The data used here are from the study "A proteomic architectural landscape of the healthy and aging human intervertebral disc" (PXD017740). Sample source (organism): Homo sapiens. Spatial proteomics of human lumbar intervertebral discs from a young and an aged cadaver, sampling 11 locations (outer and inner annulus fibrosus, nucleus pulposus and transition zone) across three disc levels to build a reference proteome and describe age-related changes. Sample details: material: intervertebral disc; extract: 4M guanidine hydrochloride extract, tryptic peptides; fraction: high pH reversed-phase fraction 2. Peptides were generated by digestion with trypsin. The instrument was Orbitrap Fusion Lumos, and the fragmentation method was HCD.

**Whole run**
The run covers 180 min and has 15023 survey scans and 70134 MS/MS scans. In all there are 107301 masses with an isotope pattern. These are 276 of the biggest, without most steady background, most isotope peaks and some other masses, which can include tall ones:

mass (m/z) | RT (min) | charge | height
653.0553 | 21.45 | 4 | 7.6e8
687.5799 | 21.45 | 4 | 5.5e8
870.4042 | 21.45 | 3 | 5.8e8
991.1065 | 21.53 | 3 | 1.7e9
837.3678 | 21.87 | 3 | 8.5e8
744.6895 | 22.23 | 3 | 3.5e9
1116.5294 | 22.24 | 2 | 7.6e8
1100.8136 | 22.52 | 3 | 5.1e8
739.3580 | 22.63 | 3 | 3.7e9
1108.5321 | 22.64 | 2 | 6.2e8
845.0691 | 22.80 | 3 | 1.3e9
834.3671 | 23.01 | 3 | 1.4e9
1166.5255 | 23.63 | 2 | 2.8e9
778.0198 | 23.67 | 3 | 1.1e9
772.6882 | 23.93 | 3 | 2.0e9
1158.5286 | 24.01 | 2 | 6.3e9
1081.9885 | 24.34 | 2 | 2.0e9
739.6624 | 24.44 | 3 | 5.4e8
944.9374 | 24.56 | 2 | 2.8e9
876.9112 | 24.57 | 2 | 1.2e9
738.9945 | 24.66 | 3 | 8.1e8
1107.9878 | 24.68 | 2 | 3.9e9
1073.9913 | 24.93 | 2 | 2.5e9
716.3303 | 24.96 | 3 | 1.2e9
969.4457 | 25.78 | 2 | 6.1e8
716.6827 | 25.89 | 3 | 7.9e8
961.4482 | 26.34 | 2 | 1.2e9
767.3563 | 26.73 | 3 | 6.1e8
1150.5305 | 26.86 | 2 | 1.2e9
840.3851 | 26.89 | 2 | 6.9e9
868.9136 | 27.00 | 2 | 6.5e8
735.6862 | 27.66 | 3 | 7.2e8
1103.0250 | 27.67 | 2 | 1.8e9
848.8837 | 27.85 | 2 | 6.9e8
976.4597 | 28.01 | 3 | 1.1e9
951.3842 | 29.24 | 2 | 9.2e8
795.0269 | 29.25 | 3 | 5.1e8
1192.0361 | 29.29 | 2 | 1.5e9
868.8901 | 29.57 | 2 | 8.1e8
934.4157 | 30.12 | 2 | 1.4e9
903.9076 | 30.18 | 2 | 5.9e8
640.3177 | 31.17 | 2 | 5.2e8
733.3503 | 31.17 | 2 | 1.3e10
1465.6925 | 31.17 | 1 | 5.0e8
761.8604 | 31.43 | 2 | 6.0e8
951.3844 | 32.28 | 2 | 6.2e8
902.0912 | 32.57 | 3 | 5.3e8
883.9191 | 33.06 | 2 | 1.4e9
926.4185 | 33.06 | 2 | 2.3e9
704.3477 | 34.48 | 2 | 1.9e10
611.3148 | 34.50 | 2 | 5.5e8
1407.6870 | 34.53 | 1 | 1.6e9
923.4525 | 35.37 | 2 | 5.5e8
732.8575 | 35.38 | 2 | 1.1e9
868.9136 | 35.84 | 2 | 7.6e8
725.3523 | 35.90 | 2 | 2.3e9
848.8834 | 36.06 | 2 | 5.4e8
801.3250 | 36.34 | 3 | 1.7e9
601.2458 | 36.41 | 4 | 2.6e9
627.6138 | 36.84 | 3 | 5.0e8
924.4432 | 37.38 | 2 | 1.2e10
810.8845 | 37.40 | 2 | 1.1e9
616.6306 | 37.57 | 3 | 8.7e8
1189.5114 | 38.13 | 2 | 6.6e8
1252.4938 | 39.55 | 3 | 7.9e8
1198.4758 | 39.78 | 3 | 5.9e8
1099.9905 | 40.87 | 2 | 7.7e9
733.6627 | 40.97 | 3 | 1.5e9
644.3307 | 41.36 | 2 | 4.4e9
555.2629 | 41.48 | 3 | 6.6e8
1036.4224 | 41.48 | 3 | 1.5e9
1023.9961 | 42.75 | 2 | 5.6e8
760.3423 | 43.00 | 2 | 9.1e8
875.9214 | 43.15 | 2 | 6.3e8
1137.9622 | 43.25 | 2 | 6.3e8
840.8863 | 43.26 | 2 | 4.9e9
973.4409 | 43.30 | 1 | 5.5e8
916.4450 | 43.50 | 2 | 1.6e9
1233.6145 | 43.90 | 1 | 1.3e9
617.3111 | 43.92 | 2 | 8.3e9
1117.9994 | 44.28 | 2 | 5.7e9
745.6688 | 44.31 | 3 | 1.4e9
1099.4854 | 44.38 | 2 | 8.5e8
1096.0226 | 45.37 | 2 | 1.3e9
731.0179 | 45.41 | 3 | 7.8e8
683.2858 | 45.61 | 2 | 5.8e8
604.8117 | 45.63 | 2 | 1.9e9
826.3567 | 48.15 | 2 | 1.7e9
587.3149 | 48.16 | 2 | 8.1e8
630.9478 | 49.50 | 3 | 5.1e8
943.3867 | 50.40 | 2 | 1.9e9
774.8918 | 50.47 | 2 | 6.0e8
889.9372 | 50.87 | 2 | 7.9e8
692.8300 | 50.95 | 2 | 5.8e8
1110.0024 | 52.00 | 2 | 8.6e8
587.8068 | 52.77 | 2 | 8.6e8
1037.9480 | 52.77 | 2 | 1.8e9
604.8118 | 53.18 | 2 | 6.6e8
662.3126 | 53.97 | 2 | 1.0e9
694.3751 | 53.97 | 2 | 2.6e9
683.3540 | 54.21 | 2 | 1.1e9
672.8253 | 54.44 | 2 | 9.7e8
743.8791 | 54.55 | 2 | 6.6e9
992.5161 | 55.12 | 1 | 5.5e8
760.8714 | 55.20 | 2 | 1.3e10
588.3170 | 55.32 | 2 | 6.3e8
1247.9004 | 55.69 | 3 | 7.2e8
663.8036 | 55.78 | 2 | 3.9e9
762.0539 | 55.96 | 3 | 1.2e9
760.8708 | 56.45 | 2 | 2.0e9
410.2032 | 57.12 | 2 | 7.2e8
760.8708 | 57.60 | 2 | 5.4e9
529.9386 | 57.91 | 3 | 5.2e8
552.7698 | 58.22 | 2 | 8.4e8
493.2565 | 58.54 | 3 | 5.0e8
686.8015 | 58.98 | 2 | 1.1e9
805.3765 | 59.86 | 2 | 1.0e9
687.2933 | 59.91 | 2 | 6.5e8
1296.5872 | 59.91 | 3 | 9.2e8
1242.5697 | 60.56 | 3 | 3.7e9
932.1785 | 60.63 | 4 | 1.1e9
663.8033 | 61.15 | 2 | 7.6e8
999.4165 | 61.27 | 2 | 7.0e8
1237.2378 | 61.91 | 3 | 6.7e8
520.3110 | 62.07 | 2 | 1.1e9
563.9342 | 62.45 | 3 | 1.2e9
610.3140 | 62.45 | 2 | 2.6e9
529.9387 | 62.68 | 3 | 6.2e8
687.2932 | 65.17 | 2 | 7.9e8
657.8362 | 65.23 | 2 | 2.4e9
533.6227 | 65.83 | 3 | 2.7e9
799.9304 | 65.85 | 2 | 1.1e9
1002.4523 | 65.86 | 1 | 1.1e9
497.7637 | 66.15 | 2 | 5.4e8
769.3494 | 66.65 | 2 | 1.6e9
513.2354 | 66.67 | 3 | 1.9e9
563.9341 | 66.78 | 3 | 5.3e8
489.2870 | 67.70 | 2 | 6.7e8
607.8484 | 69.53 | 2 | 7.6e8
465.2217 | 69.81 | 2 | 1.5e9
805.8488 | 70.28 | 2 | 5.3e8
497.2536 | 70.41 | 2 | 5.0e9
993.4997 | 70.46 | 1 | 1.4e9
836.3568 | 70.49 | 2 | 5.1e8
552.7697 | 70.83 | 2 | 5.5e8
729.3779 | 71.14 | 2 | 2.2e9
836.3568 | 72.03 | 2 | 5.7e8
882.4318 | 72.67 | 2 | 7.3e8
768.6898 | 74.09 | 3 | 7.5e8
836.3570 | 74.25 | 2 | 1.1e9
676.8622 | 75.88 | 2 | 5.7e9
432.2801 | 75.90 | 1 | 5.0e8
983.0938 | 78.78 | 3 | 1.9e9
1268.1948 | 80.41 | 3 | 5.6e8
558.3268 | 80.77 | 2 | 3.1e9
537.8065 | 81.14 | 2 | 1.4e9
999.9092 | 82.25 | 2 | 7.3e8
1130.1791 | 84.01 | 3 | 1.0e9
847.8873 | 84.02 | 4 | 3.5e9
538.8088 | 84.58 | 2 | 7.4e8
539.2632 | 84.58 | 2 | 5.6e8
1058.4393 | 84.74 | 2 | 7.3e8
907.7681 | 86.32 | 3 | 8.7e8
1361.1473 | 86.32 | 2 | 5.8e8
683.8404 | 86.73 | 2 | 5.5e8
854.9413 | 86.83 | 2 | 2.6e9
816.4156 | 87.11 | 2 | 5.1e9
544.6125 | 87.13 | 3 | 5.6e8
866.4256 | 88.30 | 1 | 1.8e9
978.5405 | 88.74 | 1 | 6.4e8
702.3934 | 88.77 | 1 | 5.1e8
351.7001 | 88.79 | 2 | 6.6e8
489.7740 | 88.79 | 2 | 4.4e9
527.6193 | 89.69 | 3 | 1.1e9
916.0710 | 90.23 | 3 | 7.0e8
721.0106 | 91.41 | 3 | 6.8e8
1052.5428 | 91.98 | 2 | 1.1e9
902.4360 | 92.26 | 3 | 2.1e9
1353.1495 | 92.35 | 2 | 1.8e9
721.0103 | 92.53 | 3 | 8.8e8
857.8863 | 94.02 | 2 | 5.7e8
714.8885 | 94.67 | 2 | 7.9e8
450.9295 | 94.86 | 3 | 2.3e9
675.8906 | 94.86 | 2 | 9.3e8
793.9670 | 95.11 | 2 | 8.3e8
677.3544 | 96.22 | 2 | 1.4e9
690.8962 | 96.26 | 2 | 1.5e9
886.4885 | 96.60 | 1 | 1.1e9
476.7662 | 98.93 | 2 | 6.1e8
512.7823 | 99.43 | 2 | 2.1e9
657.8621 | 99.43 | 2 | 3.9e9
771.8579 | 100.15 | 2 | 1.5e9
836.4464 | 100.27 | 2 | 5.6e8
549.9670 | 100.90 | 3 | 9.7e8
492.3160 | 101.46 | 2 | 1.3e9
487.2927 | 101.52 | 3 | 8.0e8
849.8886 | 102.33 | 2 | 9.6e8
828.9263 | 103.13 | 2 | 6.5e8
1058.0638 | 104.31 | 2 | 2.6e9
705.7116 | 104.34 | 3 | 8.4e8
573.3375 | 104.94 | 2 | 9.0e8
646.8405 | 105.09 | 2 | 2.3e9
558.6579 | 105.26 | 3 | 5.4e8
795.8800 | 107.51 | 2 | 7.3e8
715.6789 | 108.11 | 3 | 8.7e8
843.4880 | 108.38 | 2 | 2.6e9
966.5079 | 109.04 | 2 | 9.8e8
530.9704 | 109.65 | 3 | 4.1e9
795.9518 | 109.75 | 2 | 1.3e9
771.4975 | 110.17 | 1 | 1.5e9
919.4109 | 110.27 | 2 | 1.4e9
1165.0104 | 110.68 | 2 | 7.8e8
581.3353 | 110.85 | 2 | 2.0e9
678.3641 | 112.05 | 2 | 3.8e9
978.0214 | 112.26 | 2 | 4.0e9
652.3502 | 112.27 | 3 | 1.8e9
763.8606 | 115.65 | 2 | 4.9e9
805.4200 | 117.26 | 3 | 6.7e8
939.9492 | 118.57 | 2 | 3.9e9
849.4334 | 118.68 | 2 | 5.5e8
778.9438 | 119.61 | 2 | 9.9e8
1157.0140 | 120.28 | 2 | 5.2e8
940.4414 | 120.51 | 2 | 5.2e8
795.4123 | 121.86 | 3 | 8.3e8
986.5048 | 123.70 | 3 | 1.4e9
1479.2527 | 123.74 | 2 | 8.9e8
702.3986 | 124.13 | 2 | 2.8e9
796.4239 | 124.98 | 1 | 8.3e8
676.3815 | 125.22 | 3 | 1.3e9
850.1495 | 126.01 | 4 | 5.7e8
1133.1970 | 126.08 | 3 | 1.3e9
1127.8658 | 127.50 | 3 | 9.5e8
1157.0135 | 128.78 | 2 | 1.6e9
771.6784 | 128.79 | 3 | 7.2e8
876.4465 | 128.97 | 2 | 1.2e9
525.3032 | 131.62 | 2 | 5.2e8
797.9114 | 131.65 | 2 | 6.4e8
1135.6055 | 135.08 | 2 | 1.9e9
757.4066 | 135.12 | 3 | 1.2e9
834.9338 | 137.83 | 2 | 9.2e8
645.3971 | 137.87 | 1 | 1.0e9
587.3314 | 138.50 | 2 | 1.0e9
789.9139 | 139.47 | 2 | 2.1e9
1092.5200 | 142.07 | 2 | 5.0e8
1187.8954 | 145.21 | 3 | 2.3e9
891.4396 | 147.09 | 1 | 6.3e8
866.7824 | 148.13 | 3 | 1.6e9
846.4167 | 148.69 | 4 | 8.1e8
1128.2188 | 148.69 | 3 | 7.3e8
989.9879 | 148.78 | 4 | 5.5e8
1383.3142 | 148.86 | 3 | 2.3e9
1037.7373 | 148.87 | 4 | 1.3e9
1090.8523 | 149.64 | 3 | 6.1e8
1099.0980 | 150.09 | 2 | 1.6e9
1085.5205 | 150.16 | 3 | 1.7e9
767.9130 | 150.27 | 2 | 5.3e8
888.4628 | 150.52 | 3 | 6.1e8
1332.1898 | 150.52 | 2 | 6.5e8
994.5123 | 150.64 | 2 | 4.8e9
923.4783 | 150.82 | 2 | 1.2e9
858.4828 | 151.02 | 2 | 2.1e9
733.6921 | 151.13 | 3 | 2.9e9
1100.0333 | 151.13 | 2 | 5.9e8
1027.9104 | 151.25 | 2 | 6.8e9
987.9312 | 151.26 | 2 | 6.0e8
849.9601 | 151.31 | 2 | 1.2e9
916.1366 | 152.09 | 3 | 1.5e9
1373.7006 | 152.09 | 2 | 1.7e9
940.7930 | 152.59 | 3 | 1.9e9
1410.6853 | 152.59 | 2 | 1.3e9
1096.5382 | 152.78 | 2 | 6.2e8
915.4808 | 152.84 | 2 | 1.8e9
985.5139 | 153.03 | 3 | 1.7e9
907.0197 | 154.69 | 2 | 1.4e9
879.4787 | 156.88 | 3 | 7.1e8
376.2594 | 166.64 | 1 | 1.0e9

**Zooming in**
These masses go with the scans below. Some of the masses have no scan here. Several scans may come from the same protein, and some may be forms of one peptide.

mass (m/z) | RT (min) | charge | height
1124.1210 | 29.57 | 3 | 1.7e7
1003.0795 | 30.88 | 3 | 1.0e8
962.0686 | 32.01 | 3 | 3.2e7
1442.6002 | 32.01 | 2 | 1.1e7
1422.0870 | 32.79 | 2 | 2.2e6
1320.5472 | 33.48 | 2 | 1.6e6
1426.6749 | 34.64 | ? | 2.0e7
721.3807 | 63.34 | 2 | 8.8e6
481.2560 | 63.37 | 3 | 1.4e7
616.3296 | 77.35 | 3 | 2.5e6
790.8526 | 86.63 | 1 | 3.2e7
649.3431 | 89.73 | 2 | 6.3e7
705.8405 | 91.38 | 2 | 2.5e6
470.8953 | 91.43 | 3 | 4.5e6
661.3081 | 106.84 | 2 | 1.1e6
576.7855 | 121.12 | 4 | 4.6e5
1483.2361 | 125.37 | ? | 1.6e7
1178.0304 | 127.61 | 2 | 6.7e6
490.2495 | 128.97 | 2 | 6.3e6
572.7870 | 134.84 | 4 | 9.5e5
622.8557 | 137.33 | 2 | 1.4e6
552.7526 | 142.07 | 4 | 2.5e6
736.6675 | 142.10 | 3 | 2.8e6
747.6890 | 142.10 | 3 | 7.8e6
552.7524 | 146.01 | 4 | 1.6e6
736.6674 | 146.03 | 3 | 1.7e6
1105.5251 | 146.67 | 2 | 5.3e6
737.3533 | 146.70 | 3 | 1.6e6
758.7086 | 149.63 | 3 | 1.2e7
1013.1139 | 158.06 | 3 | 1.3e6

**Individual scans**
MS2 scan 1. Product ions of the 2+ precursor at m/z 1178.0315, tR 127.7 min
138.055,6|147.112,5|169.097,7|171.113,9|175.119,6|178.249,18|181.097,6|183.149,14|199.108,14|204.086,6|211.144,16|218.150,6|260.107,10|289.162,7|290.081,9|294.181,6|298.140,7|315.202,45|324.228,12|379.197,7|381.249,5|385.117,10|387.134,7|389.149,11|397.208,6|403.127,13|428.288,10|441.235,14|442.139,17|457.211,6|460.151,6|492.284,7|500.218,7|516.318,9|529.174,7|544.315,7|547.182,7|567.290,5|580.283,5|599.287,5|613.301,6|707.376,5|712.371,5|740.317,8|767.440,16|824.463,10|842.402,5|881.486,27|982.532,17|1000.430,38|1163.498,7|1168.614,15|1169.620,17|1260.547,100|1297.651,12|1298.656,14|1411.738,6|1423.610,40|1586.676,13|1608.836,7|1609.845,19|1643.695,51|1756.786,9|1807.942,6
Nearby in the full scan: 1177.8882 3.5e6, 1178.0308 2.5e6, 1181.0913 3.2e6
Annotated peaks:
175.119: y1
260.107: b2
289.162: y3
324.228: int PLL
381.249: int PLLG
387.134: int C(+57.02)EP
389.149: b3
500.218: int C(+57.02)EPL
544.315: int PLLGY
580.283: y5
599.287: b5
707.376: int PLLGYY
712.371: b6
740.317: y6
1000.430: y8
1163.498: y9
1260.547: y10
1423.610: y11
1586.676: y12
1643.695: y13
1756.786: y14
Match: VC(+57.02)EPLLGYYPYPYC(+57.02)YQGGR (prob. 99%)
Protein: Tenomodulin (TNMD, Q9H2S6)

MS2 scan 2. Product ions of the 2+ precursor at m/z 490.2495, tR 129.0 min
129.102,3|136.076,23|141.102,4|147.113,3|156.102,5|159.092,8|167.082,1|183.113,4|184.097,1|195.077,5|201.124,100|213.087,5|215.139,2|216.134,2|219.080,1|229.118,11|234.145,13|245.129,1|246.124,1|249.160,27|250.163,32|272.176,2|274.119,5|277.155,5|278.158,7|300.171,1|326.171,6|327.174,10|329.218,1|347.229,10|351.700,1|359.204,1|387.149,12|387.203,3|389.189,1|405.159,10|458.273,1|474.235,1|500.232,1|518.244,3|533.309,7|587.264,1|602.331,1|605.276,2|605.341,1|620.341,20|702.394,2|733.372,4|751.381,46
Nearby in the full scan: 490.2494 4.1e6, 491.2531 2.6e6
Annotated peaks:
129.102: y1-H2O
147.113: y1
159.092: Imm-W
201.124: a2
216.134: y2-H2O
219.080: int MS
229.118: b2
234.145: y2
246.124: int SW-CO
272.176: int WL-CO
274.119: int SW
300.171: int WL
329.218: y3-H2O
347.229: y3
387.149: int MSW-H2O
387.203: int SWL
405.159: int MSW
474.235: int SWLS
518.244: int IMSW
533.309: y4
602.331: y5-H2O
620.341: y5
733.372: y6-H2O
751.381: y6
Match: DIMSWLSK (prob. 99%)
Protein: Bone morphogenetic protein 3 (BMP3, P12645)

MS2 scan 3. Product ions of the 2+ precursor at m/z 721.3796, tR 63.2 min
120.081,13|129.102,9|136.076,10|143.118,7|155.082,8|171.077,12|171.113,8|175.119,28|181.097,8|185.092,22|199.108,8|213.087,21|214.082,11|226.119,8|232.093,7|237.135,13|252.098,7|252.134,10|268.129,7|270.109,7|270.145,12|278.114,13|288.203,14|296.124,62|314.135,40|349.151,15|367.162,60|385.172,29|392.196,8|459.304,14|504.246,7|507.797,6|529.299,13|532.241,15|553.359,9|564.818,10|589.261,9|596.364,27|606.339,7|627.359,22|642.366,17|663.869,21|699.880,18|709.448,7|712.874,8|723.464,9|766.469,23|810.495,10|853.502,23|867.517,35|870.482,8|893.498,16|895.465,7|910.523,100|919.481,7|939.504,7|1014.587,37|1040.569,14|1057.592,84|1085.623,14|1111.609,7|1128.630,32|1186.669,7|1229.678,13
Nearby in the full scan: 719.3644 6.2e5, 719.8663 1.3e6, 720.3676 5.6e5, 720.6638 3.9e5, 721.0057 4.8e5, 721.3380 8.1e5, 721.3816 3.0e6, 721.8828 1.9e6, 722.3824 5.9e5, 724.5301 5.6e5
Annotated peaks:
120.081: Imm-F
143.118: int GI-CO
171.113: int GI
175.119: y1
181.097: int PT-H2O
185.092: a2
199.108: int PT
213.087: b2
252.134: int PTA-H2O
270.145: int PTA
288.203: y2
296.124: b3-H2O
314.135: b3
349.151: int FGSG
367.162: b4-H2O
385.172: b4
459.304: y3
504.246: a5
529.299: y9++
532.241: b5
564.818: y10++
589.261: b6
596.364: y4
606.339: y11-H2O++
663.869: y12++
709.448: y5
712.874: parent-NH3++
766.469: y6
853.502: y7
893.498: y8-NH3
910.523: y8
1040.569: y9-NH3
1057.592: y9
1111.609: y10-NH3
1128.630: y10
1229.678: y11
Match: DPTAFGSGIHK(+43.01)IR (prob. 90%)
Protein: Hyaluronan and proteoglycan link protein 1 (HAPLN1, P10915)

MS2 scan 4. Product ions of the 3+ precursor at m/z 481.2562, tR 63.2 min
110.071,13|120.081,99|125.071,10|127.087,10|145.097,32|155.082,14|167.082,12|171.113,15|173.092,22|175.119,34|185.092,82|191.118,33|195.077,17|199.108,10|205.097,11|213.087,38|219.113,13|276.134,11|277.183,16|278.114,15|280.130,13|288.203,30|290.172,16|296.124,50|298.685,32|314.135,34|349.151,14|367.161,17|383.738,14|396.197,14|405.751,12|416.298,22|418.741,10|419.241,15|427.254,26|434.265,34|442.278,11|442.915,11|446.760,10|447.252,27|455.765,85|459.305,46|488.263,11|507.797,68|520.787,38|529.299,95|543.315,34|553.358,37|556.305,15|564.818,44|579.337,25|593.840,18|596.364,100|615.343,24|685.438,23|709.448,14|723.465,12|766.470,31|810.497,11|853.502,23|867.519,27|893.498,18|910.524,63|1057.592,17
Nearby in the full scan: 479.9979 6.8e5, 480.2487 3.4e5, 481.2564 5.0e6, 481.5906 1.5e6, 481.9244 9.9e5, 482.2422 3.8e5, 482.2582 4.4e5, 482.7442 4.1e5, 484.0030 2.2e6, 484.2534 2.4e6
Same neutral mass as scan 3, at another charge and at about the same time. Recurring here: that scan's y4, y5, y6, y7, y8, y9, y9++ and y10++.
Annotated peaks:
110.071: Imm-H
120.081: Imm-F
145.097: int TA-CO
155.082: int TA-H2O
171.113: int GI
173.092: int TA
175.119: y1
185.092: a2
191.118: int AF-CO
195.077: b2-H2O
199.108: int PT
205.097: int FG
213.087: b2
219.113: int AF
276.134: int AFG
288.203: y2
290.172: y4-NH3++
296.124: b3-H2O
298.685: y4++
314.135: b3
349.151: int FGSG
367.161: b4-H2O
383.738: y6++
418.741: y7-NH3++
427.254: y7++
442.278: y3-NH3
442.915: y12+++
446.760: y8-H2O++
447.252: y8-NH3++
455.765: y8++
459.305: y3
520.787: y9-NH3++
529.299: y9++
556.305: y10-NH3++
564.818: y10++
579.337: y4-NH3
596.364: y4
615.343: y11++
709.448: y5
766.470: y6
853.502: y7
893.498: y8-NH3
910.524: y8
1057.592: y9
Match: DPTAFGSGIHK(+43.01)IR (prob. 90%)
Protein: Hyaluronan and proteoglycan link protein 1 (HAPLN1, P10915)

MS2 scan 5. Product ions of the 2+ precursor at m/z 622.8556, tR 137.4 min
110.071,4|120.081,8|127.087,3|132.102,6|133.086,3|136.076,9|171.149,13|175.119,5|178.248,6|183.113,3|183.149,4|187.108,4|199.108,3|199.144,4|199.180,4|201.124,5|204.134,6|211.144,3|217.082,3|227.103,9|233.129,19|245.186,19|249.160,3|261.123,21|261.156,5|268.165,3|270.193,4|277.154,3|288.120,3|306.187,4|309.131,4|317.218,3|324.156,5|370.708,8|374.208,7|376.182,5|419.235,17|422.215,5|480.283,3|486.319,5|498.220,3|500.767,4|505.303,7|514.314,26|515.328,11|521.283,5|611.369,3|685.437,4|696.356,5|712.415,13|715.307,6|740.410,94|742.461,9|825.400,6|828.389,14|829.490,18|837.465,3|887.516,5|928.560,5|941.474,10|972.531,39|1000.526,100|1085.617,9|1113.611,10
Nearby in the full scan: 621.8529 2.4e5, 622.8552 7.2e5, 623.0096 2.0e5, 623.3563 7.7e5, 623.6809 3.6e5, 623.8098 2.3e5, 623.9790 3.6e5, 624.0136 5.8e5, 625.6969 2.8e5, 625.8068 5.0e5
Annotated peaks:
120.081: Imm-F
132.102: y1
136.076: Imm-Y
183.149: int LP-CO
199.108: int PE-CO
211.144: int LP
227.103: int PE
233.129: int PY-CO
245.186: y2
249.160: int YI-CO
261.123: int PY
270.193: b2
277.154: int YI
306.187: b5++
324.156: int PEP
370.708: b6++
374.208: int PYI
419.235: b7++
486.319: a4
500.767: b8++
505.303: y4
514.314: b4
611.369: b5
712.415: a6
740.410: b6
837.465: b7
972.531: a8
1000.526: b8
1085.617: a9
1113.611: b9
Match: RLPFPEPYIL (prob. 99%)
Protein: Bone morphogenetic protein 3 (BMP3, P12645)

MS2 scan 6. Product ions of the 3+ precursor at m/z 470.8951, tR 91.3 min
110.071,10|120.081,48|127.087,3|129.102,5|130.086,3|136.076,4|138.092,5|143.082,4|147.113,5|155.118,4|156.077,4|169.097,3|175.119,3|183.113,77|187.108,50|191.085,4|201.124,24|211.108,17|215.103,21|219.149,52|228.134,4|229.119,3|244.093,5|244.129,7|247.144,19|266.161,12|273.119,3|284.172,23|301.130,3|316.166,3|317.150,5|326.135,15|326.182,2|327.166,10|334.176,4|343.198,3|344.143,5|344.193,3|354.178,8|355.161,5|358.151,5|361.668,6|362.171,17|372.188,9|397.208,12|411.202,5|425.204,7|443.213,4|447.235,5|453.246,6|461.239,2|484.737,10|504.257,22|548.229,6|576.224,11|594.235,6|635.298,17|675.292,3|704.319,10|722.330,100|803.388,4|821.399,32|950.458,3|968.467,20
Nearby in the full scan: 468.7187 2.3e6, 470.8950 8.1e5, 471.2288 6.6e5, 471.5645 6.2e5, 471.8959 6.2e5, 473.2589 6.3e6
Annotated peaks:
110.071: Imm-H
120.081: Imm-F
129.102: y1-H2O
130.086: y1-NH3
136.076: Imm-Y
147.113: y1
169.097: int VS-H2O
187.108: int VS
201.124: a2
211.108: b2-H2O
215.103: int VD
219.149: int VF-CO
229.119: b2
247.144: int VF
266.161: y2-H2O
284.172: y2
301.130: int YH
316.166: int FVS-H2O
326.135: b3-H2O
334.176: int FVS
344.143: b3
358.151: int GYH
361.668: y6++
362.171: int DVF
411.202: y7++
425.204: b4-H2O
443.213: b4
447.235: y3
461.239: int VDVF
484.737: y8++
504.257: y4
635.298: y5
704.319: y6-H2O
722.330: y6
803.388: y7-H2O
821.399: y7
950.458: y8-H2O
968.467: y8
Match: EVDVFVSMGYHK (prob. 99%)
Protein: Hyaluronan and proteoglycan link protein 1 (HAPLN1, P10915)

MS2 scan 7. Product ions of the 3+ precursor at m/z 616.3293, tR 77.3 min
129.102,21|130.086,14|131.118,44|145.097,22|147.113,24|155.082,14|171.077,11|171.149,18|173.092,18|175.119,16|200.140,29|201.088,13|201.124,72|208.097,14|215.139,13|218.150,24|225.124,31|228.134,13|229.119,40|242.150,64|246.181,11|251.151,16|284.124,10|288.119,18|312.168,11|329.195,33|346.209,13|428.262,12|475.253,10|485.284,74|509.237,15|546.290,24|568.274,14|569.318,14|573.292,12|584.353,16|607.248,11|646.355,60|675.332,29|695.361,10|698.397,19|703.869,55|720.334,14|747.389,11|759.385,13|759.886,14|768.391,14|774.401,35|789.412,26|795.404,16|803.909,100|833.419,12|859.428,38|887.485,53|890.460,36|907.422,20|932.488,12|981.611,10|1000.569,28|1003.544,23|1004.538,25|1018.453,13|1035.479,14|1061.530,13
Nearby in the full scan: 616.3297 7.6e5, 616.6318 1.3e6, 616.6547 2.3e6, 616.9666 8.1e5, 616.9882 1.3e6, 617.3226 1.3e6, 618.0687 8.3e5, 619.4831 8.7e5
Annotated peaks:
129.102: y1-H2O
130.086: y1-NH3
147.113: y1
200.140: y2-H2O
201.124: y2-NH3
218.150: y2
225.124: b2-NH3
242.150: b2
346.209: y3
475.253: y4
546.290: y5
569.318: y10++
646.355: y12++
675.332: y6
759.385: y14-NH3++
759.886: y14-NH3++ M+1
774.401: y7
887.485: y8
1000.569: y9
Match: IQAENGPHLLVEAEQAK (prob. 99%)
Protein: Hyaluronan and proteoglycan link protein 1 (HAPLN1, P10915)

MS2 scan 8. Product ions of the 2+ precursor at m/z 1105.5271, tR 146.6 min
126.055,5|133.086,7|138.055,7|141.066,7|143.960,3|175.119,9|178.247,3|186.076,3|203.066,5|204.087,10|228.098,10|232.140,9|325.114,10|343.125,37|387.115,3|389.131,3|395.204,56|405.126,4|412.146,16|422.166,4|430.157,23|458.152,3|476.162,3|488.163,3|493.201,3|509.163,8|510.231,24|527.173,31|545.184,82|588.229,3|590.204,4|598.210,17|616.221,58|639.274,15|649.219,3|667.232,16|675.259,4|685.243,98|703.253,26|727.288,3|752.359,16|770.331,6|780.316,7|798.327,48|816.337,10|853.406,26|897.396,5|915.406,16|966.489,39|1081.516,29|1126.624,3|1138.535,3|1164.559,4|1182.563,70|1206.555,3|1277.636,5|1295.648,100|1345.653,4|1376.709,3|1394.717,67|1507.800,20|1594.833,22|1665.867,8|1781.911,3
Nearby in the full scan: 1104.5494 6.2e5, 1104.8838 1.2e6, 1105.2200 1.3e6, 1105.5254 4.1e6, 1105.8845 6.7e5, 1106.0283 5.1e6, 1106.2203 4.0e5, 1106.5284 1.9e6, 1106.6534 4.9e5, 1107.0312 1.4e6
Annotated peaks:
141.066: b2
175.119: y1
203.066: int SD
228.098: b3
232.140: y2
325.114: b4-H2O
343.125: b4
389.131: int DSDA
395.204: y3
405.126: int SDSD
412.146: b5-H2O
430.157: b5
493.201: y4-NH3
510.231: y4
527.173: b6-H2O
545.184: b6
588.229: a7
598.210: b7-H2O
616.221: b7
639.274: y5
675.259: a8
685.243: b8-H2O
703.253: b8
752.359: y6
798.327: b9-H2O
816.337: b9
853.406: y7
897.396: b10-H2O
915.406: b10
966.489: y8
1081.516: y9
1164.559: y10-H2O
1182.563: y10
1277.636: y11-H2O
1295.648: y11
1376.709: y12-H2O
1394.717: y12
1507.800: y13
1594.833: y14
1665.867: y15
Match: (+26.02)-GGSDSDASLVITDLTLEDYGR (prob. 90%)
Protein: Hyaluronan and proteoglycan link protein 1 (HAPLN1, P10915)

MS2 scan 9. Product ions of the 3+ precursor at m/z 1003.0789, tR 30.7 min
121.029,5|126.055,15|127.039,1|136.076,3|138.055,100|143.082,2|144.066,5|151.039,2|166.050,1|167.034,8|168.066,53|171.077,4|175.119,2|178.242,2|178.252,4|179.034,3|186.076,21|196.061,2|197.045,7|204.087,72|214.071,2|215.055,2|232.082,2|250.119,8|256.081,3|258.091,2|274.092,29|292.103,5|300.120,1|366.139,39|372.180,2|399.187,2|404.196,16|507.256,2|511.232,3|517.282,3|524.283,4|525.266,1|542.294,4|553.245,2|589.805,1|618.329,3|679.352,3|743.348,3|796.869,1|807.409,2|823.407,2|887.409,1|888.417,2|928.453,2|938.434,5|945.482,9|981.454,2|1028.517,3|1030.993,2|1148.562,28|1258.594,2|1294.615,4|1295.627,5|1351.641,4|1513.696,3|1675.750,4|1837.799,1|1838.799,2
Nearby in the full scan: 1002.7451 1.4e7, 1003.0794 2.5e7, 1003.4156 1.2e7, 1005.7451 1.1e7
Annotated peaks:
138.055: ox HexNAc fragment
144.066: ox HexNAc fragment
168.066: ox HexNAc-2H2O
186.076: ox HexNAc-H2O
204.087: ox HexNAc
258.091: int PC(+57.02)
274.092: ox NeuAc-H2O
292.103: ox NeuAc
366.139: ox HexHexNAc
404.196: y3
517.282: y4
524.283: b6-H2O
525.266: b6-NH3
542.294: b6
618.329: y5
945.482: Y0
1148.562: Y1
1294.615: Y1+Fuc
1295.627: Y1+Fuc M+1
1351.641: Y2
1513.696: Y3
1675.750: Y4
1837.799: Y5
1838.799: Y5 M+1
Match: GGN(+2059.73)VTLPC(+57.02)K as its M+2 isotope (prob. 90%)
Protein: Hyaluronan and proteoglycan link protein 1 (HAPLN1, P10915)

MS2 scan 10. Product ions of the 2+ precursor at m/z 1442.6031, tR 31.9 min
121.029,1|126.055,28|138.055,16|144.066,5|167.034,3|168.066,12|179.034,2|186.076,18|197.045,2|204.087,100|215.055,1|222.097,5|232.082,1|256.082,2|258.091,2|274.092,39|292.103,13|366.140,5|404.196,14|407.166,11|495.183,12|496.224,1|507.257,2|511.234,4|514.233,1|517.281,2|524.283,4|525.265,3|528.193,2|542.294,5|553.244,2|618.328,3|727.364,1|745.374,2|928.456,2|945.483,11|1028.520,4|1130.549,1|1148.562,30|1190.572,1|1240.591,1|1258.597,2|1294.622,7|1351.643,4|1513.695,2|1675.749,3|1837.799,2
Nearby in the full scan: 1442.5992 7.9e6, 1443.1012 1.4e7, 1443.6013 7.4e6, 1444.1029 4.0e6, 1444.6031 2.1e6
Annotated peaks:
138.055: ox HexNAc fragment
144.066: ox HexNAc fragment
168.066: ox HexNAc-2H2O
186.076: ox HexNAc-H2O
204.087: ox HexNAc
258.091: int PC(+57.02)
274.092: ox NeuAc-H2O
292.103: ox NeuAc
366.140: ox HexHexNAc
404.196: y3
517.281: y4
524.283: b6-H2O
525.265: b6-NH3
528.193: ox Hex2HexNAc
542.294: b6
618.328: y5
945.483: Y0
1148.562: Y1
1294.622: Y1+Fuc
1351.643: Y2
1513.695: Y3
1675.749: Y4
1837.799: Y5
Match: GGN(+1938.71)VTLPC(+57.02)K (prob. 90%)
Protein: Hyaluronan and proteoglycan link protein 1 (HAPLN1, P10915)

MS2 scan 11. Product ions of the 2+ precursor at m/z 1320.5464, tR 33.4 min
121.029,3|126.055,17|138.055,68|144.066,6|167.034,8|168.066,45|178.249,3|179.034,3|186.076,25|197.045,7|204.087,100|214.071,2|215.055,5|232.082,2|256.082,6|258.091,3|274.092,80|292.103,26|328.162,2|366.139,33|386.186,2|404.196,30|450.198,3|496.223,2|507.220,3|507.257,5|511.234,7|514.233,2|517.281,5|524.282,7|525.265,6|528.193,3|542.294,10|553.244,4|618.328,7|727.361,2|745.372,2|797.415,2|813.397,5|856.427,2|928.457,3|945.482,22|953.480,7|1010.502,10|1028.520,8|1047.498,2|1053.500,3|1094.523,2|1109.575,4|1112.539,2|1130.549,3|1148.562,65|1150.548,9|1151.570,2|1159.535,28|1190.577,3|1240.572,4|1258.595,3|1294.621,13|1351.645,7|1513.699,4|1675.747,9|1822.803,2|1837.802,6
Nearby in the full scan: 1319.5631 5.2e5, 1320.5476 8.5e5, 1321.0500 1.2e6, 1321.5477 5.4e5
Annotated peaks:
138.055: ox HexNAc fragment
144.066: ox HexNAc fragment
168.066: ox HexNAc-2H2O
186.076: ox HexNAc-H2O
204.087: ox HexNAc
258.091: int PC(+57.02)
274.092: ox NeuAc-H2O
292.103: ox NeuAc
328.162: b4
366.139: ox HexHexNAc
386.186: y3-H2O
404.196: y3
517.281: y4
524.282: b6-H2O
525.265: b6-NH3
528.193: ox Hex2HexNAc
542.294: b6
618.328: y5
945.482: Y0
1148.562: Y1
1294.621: Y1+Fuc
1351.645: Y2
1513.699: Y3
1675.747: Y4
1837.802: Y5
Match: GGN(+1694.60)VTLPC(+57.02)K (prob. 90%)
Protein: Hyaluronan and proteoglycan link protein 1 (HAPLN1, P10915)

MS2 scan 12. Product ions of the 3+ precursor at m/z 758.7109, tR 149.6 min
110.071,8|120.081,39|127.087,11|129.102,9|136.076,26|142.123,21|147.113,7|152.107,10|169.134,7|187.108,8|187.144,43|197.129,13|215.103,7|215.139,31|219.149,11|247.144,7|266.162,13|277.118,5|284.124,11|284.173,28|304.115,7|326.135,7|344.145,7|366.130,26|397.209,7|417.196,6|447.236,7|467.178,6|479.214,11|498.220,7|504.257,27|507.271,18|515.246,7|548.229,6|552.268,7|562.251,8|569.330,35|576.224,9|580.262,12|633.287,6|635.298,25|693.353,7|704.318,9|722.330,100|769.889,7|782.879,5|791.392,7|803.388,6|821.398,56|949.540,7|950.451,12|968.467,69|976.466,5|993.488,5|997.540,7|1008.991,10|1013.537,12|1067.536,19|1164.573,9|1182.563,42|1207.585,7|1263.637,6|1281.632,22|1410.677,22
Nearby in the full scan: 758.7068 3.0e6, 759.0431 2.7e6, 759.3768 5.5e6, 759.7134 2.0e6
Annotated peaks: no ion series assigned
Match: unidentified

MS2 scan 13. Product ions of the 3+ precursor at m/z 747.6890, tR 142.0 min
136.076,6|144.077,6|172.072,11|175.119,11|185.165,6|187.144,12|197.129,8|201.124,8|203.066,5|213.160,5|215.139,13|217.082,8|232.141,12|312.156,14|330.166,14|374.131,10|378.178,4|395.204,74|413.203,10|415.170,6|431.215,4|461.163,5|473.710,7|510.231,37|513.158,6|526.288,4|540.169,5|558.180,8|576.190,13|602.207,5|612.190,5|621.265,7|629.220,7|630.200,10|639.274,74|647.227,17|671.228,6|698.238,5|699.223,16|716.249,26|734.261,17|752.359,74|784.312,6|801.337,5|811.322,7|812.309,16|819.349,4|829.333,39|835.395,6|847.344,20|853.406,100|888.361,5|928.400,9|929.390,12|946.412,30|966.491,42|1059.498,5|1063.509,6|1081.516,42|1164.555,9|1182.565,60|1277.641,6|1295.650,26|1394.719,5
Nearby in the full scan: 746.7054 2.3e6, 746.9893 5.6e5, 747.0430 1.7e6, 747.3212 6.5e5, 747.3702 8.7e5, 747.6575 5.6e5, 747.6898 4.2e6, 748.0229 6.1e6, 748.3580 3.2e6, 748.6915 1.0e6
Annotated peaks:
136.076: Imm-Y
144.077: a2
172.072: b2
175.119: y1
185.165: int LV-CO
187.144: int IT-CO
197.129: int IT-H2O
201.124: int SL
203.066: int SD
213.160: int LV
215.139: int IT
217.082: int TD
232.141: y2
312.156: int ITD-H2O
330.166: int ITD
374.131: b4
378.178: y3-NH3
395.204: y3
431.215: int TDLT
461.163: b5
510.231: y4
558.180: b6-H2O
576.190: b6
621.265: y5-H2O
629.220: b7-H2O
639.274: y5
647.227: b7
716.249: b8-H2O
734.261: b8
752.359: y6
819.349: a9
829.333: b9-H2O
835.395: y7-H2O
847.344: b9
853.406: y7
928.400: b10-H2O
946.412: b10
966.491: y8
1059.498: b11
1063.509: y9-H2O
1081.516: y9
1164.555: y10-H2O
1182.565: y10
1277.641: y11-H2O
1295.650: y11
1394.719: y12
Match: (+57.02)-GGSDSDASLVITDLTLEDYGR (prob. 20%); GGSD(+57.02)SDASLVITDLTLEDYGR (prob. 5%)
The site of the modification is ambiguous.
Protein: Hyaluronan and proteoglycan link protein 1 (HAPLN1, P10915), if the peptide is right

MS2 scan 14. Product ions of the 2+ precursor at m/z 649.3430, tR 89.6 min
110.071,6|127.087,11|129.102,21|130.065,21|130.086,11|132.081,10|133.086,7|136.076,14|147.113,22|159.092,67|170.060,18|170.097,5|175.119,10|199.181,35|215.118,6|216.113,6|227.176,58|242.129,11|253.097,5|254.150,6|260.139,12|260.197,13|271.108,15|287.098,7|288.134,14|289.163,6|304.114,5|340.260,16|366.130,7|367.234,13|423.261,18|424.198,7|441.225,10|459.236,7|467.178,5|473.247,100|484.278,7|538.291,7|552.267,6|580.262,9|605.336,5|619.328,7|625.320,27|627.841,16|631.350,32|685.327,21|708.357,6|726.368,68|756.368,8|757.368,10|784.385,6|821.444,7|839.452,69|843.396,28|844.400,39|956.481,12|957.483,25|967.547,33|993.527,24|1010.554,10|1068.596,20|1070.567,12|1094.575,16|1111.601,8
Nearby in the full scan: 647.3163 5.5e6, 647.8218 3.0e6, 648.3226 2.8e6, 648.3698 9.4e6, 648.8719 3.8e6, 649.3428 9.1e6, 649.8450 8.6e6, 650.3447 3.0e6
Annotated peaks:
129.102: y1-H2O
130.086: y1-NH3
136.076: Imm-Y
147.113: y1
159.092: Imm-W
260.139: a2
260.197: y2
288.134: b2
304.114: int TSD
366.130: int SDY
423.261: y3
441.225: b3-H2O
459.236: b3
467.178: int TSDY
538.291: y4
625.320: y5
708.357: y6-H2O
726.368: y6
821.444: y7-H2O
839.452: y7
993.527: y8-NH3
1010.554: y8
1094.575: y9-NH3
1111.601: y9
Match: WTK(+43.01)LTSDYLK (prob. 90%)
Protein: Hyaluronan and proteoglycan link protein 1 (HAPLN1, P10915)

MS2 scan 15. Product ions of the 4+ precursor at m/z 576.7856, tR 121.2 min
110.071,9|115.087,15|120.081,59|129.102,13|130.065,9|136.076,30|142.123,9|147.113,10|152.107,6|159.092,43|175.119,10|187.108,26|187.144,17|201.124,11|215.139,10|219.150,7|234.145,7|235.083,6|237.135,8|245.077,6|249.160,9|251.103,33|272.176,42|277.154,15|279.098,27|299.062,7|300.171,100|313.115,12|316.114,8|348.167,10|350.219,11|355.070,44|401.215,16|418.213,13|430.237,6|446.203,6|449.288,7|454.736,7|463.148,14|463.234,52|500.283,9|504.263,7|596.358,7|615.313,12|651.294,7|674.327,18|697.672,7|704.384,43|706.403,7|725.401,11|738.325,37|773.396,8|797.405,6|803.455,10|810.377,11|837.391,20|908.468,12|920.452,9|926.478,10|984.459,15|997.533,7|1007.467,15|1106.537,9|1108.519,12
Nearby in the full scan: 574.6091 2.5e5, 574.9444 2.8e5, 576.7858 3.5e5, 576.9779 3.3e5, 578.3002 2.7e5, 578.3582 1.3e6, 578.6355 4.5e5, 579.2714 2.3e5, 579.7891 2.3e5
Annotated peaks:
110.071: Imm-H
120.081: Imm-F
129.102: y1-H2O
136.076: Imm-Y
147.113: y1
187.144: a2
215.139: b2
504.263: y4
651.294: y5
674.327: y6-CH4SO
738.325: y6
773.396: y7-CH4SO
797.405: y13-H2O++
837.391: y7
920.452: b16-H2O++
984.459: y8
Match: LTSDYLK(+57.02)EVDVFVSM(+15.99)GYHK (prob. 10%); (+57.02)-LTSDYLKEVDVFVSM(+15.99)GYHK (prob. 10%); LTSDYLKE(+57.02)VDVFVSM(+15.99)GYHK (prob. 10%)
The site of the modification is ambiguous.
Protein: Hyaluronan and proteoglycan link protein 1 (HAPLN1, P10915), if the peptide is right

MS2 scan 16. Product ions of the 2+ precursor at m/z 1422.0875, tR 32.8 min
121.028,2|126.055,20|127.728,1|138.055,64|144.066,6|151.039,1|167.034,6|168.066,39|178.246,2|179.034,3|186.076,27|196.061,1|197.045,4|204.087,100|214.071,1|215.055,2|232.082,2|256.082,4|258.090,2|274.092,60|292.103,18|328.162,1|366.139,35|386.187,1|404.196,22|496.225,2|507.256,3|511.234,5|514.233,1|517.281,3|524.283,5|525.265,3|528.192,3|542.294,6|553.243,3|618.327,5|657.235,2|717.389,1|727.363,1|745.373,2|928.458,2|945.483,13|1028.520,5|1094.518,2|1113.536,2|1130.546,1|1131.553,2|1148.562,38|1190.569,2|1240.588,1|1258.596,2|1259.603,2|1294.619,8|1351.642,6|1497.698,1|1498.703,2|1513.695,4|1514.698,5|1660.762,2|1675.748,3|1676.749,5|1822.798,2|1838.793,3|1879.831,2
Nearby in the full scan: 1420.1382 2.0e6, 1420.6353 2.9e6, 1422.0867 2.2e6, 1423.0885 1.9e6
Annotated peaks:
138.055: ox HexNAc fragment
144.066: ox HexNAc fragment
168.066: ox HexNAc-2H2O
186.076: ox HexNAc-H2O
204.087: ox HexNAc
258.090: int PC(+57.02)
274.092: ox NeuAc-H2O
292.103: ox NeuAc
328.162: b4
366.139: ox HexHexNAc
386.187: y3-H2O
404.196: y3
517.281: y4
524.283: b6-H2O
525.265: b6-NH3
528.192: ox Hex2HexNAc
542.294: b6
618.327: y5
657.235: ox HexHexNAcNeuAc
945.483: Y0
1148.562: Y1
1294.619: Y1+Fuc
1351.642: Y2
1497.698: Y2+Fuc
1498.703: Y2+Fuc M+1
1513.695: Y3
1514.698: Y3 M+1
1675.748: Y4
1676.749: Y4 M+1
Match: GGN(+1897.68)VTLPC(+57.02)K (prob. 90%)
Protein: Hyaluronan and proteoglycan link protein 1 (HAPLN1, P10915)

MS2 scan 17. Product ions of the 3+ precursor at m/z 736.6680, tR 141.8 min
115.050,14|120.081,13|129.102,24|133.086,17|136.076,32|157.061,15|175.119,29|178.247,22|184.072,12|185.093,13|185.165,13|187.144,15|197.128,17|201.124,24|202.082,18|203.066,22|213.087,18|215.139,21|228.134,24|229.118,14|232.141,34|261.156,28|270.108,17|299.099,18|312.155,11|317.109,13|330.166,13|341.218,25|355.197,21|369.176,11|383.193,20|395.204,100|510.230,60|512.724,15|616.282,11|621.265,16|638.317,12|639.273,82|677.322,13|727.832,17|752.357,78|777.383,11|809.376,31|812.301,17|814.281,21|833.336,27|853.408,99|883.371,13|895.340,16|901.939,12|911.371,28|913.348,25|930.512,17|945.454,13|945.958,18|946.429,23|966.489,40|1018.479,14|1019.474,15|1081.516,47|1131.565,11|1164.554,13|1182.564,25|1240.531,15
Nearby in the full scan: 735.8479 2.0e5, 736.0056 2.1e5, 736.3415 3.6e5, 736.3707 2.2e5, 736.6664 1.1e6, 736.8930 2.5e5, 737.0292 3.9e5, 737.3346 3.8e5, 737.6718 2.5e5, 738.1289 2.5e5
Against scan 8, this peptide measures about 2.06 Da lighter. Shared peaks include that scan's y3, y4, y5, y6, y7, y8, y9 and y10. Shifted by that mass: scan 8's b9 to 814.281, b10 to 913.348.
Annotated peaks:
115.050: b2
136.076: Imm-Y
175.119: y1
184.072: b3-H2O
187.144: int IT-CO
197.128: int IT-H2O
201.124: int SL
202.082: b3
203.066: int SD
215.139: int IT
229.118: int DL
232.141: y2
299.099: b4-H2O
312.155: int ITD-H2O
317.109: b4
330.166: int ITD
395.204: y3
510.230: y4
621.265: y5-H2O
639.273: y5
752.357: y6
814.281: b9
853.408: y7
895.340: b10-H2O
913.348: b10
966.489: y8
1081.516: y9
1164.554: y10-H2O
1182.564: y10
Match: GGSDSDASLVITDLTLEDYGR plus an aluminium ion in place of three protons (+23.958 Da), site not determined (prob. 90%)
Protein: Hyaluronan and proteoglycan link protein 1 (HAPLN1, P10915)

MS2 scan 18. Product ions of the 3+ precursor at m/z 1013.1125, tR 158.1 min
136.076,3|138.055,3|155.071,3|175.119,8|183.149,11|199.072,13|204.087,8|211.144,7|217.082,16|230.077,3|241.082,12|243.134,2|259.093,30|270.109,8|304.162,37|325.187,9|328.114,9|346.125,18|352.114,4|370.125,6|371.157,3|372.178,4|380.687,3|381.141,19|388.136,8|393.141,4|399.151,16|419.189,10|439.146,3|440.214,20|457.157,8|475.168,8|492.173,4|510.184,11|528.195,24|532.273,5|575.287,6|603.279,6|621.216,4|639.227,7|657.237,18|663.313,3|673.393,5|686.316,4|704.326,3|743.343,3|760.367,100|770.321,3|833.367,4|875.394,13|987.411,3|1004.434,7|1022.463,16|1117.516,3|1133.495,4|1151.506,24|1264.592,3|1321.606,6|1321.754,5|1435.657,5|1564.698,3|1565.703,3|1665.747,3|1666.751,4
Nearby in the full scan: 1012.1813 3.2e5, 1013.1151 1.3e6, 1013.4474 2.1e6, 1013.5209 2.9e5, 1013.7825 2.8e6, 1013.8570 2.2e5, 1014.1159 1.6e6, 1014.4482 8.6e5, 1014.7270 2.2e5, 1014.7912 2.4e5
Annotated peaks:
136.076: Imm-Y
175.119: y1
183.149: int LP-CO
199.072: int SE-H2O
211.144: int LP
217.082: int SE
230.077: int ND
241.082: int EE-H2O
243.134: int EL
259.093: int EE
270.109: b3
304.162: y2
325.187: int PIN
328.114: int SEE-H2O
346.125: int SEE
370.125: int EEE-H2O
371.157: a4
372.178: int EEL
380.687: y6++
381.141: b4-H2O
388.136: int EEE
393.141: int NDY
399.151: b4
419.189: y3
440.214: int PIND
475.168: int SEEE
510.184: b5-H2O
528.195: b5
532.273: y4
603.279: int PINDY
639.227: b6-H2O
657.237: b6
663.313: y5
704.326: int PINDYT
743.343: y6-NH3
760.367: y6
770.321: b7
875.394: y7
1022.463: y8
1133.495: y9-H2O
1151.506: y9
1264.592: y10
1321.606: y11
1435.657: y12
1564.698: y13
1565.703: y13 M+1
1665.747: y14
1666.751: y14 M+1
Match: (-17.03)-QASEEELPINDYTENGIEFDPMLDER (prob. 99%)
Protein: Tenomodulin (TNMD, Q9H2S6)

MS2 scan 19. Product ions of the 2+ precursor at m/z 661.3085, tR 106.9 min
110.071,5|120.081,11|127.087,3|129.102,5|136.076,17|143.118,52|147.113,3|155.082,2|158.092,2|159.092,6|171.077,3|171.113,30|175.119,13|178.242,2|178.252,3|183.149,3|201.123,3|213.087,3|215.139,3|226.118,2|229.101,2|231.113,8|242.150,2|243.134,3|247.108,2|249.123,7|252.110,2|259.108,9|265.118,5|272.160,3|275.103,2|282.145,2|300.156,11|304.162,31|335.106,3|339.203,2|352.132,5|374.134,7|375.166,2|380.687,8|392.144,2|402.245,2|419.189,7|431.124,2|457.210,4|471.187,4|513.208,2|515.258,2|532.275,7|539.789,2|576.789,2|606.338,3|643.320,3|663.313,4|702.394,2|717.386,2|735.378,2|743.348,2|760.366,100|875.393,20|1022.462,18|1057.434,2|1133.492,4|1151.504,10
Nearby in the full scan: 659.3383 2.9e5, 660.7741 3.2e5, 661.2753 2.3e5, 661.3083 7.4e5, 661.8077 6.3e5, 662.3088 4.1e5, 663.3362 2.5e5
Relative to scan 18, this peptide measures about 1715.71 Da lighter. Recurring here: scan 18's y3, y4, y5, y6, y6++, y7, y8 and y9.
Annotated peaks:
120.081: Imm-F
143.118: a2
158.092: y1-NH3
171.113: b2
175.119: y1
213.087: int DP
215.139: int IE-CO
229.101: int PM
243.134: int IE
272.160: a3
282.145: b3-H2O
300.156: b3
304.162: y2
374.134: int EFD-H2O
380.687: y6++
392.144: int EFD
419.189: y3
457.210: int DPML
532.275: y4
663.313: y5
760.366: y6
875.393: y7
1022.462: y8
1133.492: y9-H2O
1151.504: y9
Match: GIEFDPMLDER (prob. 99%)
Protein: Tenomodulin (TNMD, Q9H2S6)

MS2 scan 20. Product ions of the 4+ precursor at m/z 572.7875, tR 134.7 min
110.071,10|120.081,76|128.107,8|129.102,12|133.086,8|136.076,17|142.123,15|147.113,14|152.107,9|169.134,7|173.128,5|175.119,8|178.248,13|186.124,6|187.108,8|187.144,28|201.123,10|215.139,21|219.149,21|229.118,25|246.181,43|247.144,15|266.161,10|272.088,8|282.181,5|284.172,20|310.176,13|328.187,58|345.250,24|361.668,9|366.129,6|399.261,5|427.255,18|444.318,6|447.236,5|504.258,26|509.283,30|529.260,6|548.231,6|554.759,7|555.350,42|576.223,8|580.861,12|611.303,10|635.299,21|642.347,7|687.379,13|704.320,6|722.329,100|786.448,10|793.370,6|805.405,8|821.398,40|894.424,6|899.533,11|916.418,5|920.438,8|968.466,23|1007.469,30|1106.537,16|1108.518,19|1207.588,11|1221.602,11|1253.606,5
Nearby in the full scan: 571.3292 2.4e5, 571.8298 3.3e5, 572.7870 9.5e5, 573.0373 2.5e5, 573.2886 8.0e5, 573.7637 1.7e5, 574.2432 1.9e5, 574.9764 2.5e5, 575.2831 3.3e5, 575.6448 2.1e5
Annotated peaks:
110.071: Imm-H
120.081: Imm-F
129.102: y1-H2O
136.076: Imm-Y
147.113: y1
187.108: int VS
187.144: a2
201.123: int EV-CO
215.139: b2
219.149: int VF-CO
229.118: int EV
247.144: int VF
266.161: y2-H2O
284.172: y2
361.668: y6++
366.129: int SDY
447.236: y3
504.258: y4
529.260: int K(+57.02)EVD
611.303: b10++
635.299: y5
704.320: y6-H2O
722.329: y6
821.398: y7
968.466: y8
1221.602: b10
Match: LTSDYLK(+57.02)EVDVFVSMGYHK (prob. 25%); LTSDYLKE(+57.02)VDVFVSMGYHK (prob. 15%); (+57.02)-LTSDYLKEVDVFVSMGYHK (prob. 10%); LTSDYLKEVD(+57.02)VFVSMGYHK (prob. 10%)
The site of the modification is ambiguous.
Protein: Hyaluronan and proteoglycan link protein 1 (HAPLN1, P10915), if the peptide is right

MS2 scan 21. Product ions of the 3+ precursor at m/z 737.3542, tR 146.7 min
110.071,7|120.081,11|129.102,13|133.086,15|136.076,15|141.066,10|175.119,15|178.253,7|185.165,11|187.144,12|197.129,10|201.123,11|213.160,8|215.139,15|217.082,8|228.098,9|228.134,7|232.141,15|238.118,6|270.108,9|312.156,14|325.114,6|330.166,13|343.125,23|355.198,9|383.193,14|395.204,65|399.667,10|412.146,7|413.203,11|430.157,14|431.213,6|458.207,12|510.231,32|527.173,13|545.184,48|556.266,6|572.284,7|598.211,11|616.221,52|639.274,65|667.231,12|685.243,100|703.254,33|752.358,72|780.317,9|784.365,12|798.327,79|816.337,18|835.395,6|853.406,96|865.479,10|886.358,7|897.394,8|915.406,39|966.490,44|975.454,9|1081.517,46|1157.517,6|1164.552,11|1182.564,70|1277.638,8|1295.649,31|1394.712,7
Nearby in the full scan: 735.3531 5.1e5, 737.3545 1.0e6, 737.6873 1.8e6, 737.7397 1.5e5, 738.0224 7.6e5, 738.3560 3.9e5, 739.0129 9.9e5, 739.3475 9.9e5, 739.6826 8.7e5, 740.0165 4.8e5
The same neutral mass as scan 8, at another charge and at about the same time. Shared peaks include scan 8's y5, y6, y7, y8, y9, y10, y11 and y12.
Annotated peaks:
136.076: Imm-Y
141.066: b2
175.119: y1
185.165: int LV-CO
187.144: int IT-CO
197.129: int IT-H2O
201.123: int SL
213.160: int LV
215.139: int IT
217.082: int TD
228.098: b3
232.141: y2
312.156: int ITD-H2O
325.114: b4-H2O
330.166: int ITD
343.125: b4
395.204: y3
412.146: b5-H2O
430.157: b5
431.213: int TDLT
510.231: y4
527.173: b6-H2O
545.184: b6
598.211: b7-H2O
616.221: b7
639.274: y5
685.243: b8-H2O
703.254: b8
752.358: y6
798.327: b9-H2O
816.337: b9
835.395: y7-H2O
853.406: y7
897.394: b10-H2O
915.406: b10
966.490: y8
1081.517: y9
1164.552: y10-H2O
1182.564: y10
1277.638: y11-H2O
1295.649: y11
1394.712: y12
Match: (+26.02)-GGSDSDASLVITDLTLEDYGR (prob. 85%)
Protein: Hyaluronan and proteoglycan link protein 1 (HAPLN1, P10915)

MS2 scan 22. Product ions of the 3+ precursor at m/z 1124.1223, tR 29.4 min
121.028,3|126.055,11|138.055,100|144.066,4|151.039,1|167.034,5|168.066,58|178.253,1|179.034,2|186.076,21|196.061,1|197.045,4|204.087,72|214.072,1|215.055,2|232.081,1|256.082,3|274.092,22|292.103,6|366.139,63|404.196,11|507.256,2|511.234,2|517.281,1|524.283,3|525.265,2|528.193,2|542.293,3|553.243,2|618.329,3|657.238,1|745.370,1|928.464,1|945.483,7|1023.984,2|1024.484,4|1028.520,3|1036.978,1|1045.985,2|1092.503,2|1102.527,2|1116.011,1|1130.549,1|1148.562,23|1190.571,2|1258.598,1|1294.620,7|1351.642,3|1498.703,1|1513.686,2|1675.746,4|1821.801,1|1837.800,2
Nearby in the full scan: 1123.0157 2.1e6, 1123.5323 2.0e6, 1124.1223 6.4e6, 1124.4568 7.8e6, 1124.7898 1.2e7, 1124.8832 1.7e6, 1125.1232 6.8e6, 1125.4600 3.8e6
Annotated peaks:
138.055: ox HexNAc fragment
144.066: ox HexNAc fragment
168.066: ox HexNAc-2H2O
186.076: ox HexNAc-H2O
204.087: ox HexNAc
274.092: ox NeuAc-H2O
292.103: ox NeuAc
366.139: ox HexHexNAc
404.196: y3
517.281: y4
524.283: b6-H2O
525.265: b6-NH3
528.193: ox Hex2HexNAc
542.293: b6
618.329: y5
657.238: ox HexHexNAcNeuAc
945.483: Y0
1148.562: Y1
1294.620: Y1+Fuc
1351.642: Y2
1513.686: Y3
1675.746: Y4
1837.800: Y5
Match: GGN(+2424.87)VTLPC(+57.02)K (prob. 90%)
Protein: Hyaluronan and proteoglycan link protein 1 (HAPLN1, P10915)

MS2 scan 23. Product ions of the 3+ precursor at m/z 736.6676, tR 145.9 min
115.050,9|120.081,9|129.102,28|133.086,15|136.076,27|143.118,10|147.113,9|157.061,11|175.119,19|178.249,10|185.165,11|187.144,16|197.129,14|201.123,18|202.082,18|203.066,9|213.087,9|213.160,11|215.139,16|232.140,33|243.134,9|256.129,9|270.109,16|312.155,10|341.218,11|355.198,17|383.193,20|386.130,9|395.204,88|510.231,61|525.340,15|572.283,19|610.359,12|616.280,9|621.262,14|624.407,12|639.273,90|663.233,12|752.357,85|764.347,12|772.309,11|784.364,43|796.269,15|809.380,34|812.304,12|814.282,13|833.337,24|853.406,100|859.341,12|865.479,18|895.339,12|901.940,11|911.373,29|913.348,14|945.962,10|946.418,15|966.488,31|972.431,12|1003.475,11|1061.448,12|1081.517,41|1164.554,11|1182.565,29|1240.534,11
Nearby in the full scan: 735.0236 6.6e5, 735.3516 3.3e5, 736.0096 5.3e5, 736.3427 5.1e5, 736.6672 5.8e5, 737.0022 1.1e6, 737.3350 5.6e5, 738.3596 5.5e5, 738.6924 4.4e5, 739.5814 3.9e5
Same precursor as scan 17, but 4 min later. A modification may sit on another residue here, which would move the fragments between the two sites. Recurring here: scan 17's y3, y4, y5, y6, y7, y8, y9 and y10.
Annotated peaks:
115.050: b2
136.076: Imm-Y
175.119: y1
185.165: int LV-CO
187.144: int IT-CO
197.129: int IT-H2O
201.123: int SL
202.082: b3
203.066: int SD
213.160: int LV
215.139: int IT
232.140: y2
243.134: int LE
395.204: y3
510.231: y4
621.262: y5-H2O
639.273: y5
752.357: y6
796.269: b9-H2O
814.282: b9
853.406: y7
895.339: b10-H2O
913.348: b10
966.488: y8
1081.517: y9
1164.554: y10-H2O
1182.565: y10
Match: GGSDSDASLVITDLTLEDYGR with an aluminium ion in place of three protons (+23.958 Da) (unlocalised) (prob. 90%)
Protein: Hyaluronan and proteoglycan link protein 1 (HAPLN1, P10915)

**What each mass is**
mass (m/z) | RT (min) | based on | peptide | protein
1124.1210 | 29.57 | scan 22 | GGN(+2424.87)VTLPC(+57.02)K | HAPLN1
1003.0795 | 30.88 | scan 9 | GGN(+2059.73)VTLPC(+57.02)K as its M+2 isotope | HAPLN1
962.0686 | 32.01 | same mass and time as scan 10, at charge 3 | GGN(+1938.71)VTLPC(+57.02)K | HAPLN1
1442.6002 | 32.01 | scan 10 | GGN(+1938.71)VTLPC(+57.02)K | HAPLN1
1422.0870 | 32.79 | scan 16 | GGN(+1897.68)VTLPC(+57.02)K | HAPLN1
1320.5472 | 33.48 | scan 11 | GGN(+1694.60)VTLPC(+57.02)K | HAPLN1
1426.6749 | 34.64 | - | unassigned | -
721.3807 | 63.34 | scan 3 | DPTAFGSGIHK(+43.01)IR | HAPLN1
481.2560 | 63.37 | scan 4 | DPTAFGSGIHK(+43.01)IR | HAPLN1
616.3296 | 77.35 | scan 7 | IQAENGPHLLVEAEQAK | HAPLN1
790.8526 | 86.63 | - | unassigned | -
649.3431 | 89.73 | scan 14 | WTK(+43.01)LTSDYLK | HAPLN1
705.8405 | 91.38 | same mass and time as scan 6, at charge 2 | EVDVFVSMGYHK | HAPLN1
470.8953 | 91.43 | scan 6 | EVDVFVSMGYHK | HAPLN1
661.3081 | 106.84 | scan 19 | GIEFDPMLDER | TNMD
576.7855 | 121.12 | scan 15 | LTSDYLK(+57.02)EVDVFVSM(+15.99)GYHK (only a guess) | HAPLN1, if the peptide is right
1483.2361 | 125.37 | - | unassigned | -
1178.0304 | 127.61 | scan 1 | VC(+57.02)EPLLGYYPYPYC(+57.02)YQGGR | TNMD
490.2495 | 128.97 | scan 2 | DIMSWLSK | BMP3
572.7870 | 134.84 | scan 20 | LTSDYLK(+57.02)EVDVFVSMGYHK (only a guess) | HAPLN1, if the peptide is right
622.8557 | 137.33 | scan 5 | RLPFPEPYIL | BMP3
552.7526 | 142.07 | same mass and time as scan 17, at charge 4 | GGSDSDASLVITDLTLEDYGR and an aluminium ion in place of three protons (+23.958 Da), position not fixed by the fragments | HAPLN1
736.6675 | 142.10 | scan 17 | GGSDSDASLVITDLTLEDYGR with an aluminium ion in place of three protons (+23.958 Da) (unlocalised) | HAPLN1
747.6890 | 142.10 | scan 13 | (+57.02)-GGSDSDASLVITDLTLEDYGR (only a guess) | HAPLN1, if the peptide is right
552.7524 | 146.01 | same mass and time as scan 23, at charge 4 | GGSDSDASLVITDLTLEDYGR, carrying an aluminium ion in place of three protons (+23.958 Da) at an undetermined site | HAPLN1
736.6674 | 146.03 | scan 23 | GGSDSDASLVITDLTLEDYGR, carrying an aluminium ion in place of three protons (+23.958 Da) at an undetermined site | HAPLN1
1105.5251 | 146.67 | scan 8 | (+26.02)-GGSDSDASLVITDLTLEDYGR | HAPLN1
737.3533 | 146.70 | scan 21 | (+26.02)-GGSDSDASLVITDLTLEDYGR | HAPLN1
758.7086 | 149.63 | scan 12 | unassigned | -
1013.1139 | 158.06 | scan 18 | (-17.03)-QASEEELPINDYTENGIEFDPMLDER | TNMD

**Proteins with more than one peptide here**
- Scans 1, 18 and 19: 3 peptides of Tenomodulin (TNMD, Q9H2S6). These scans cover residues 237-262 and 279-297 of its 317 residues.
- Scans 2 and 5: 2 peptides of Bone morphogenetic protein 3 (BMP3, P12645). These scans cover residues 193-200 and 232-241 of its 472 residues.
- Scans 3, 4, 6, 7, 8, 9, 10, 11, 14, 16, 17, 21, 22 and 23: 6 peptides of Hyaluronan and proteoglycan link protein 1 (HAPLN1, P10915). These scans cover residues 32-48, 54-62, 66-78, 81-102 and 116-136 of its 354 residues. Scans 13, 15 and 20 may belong here too.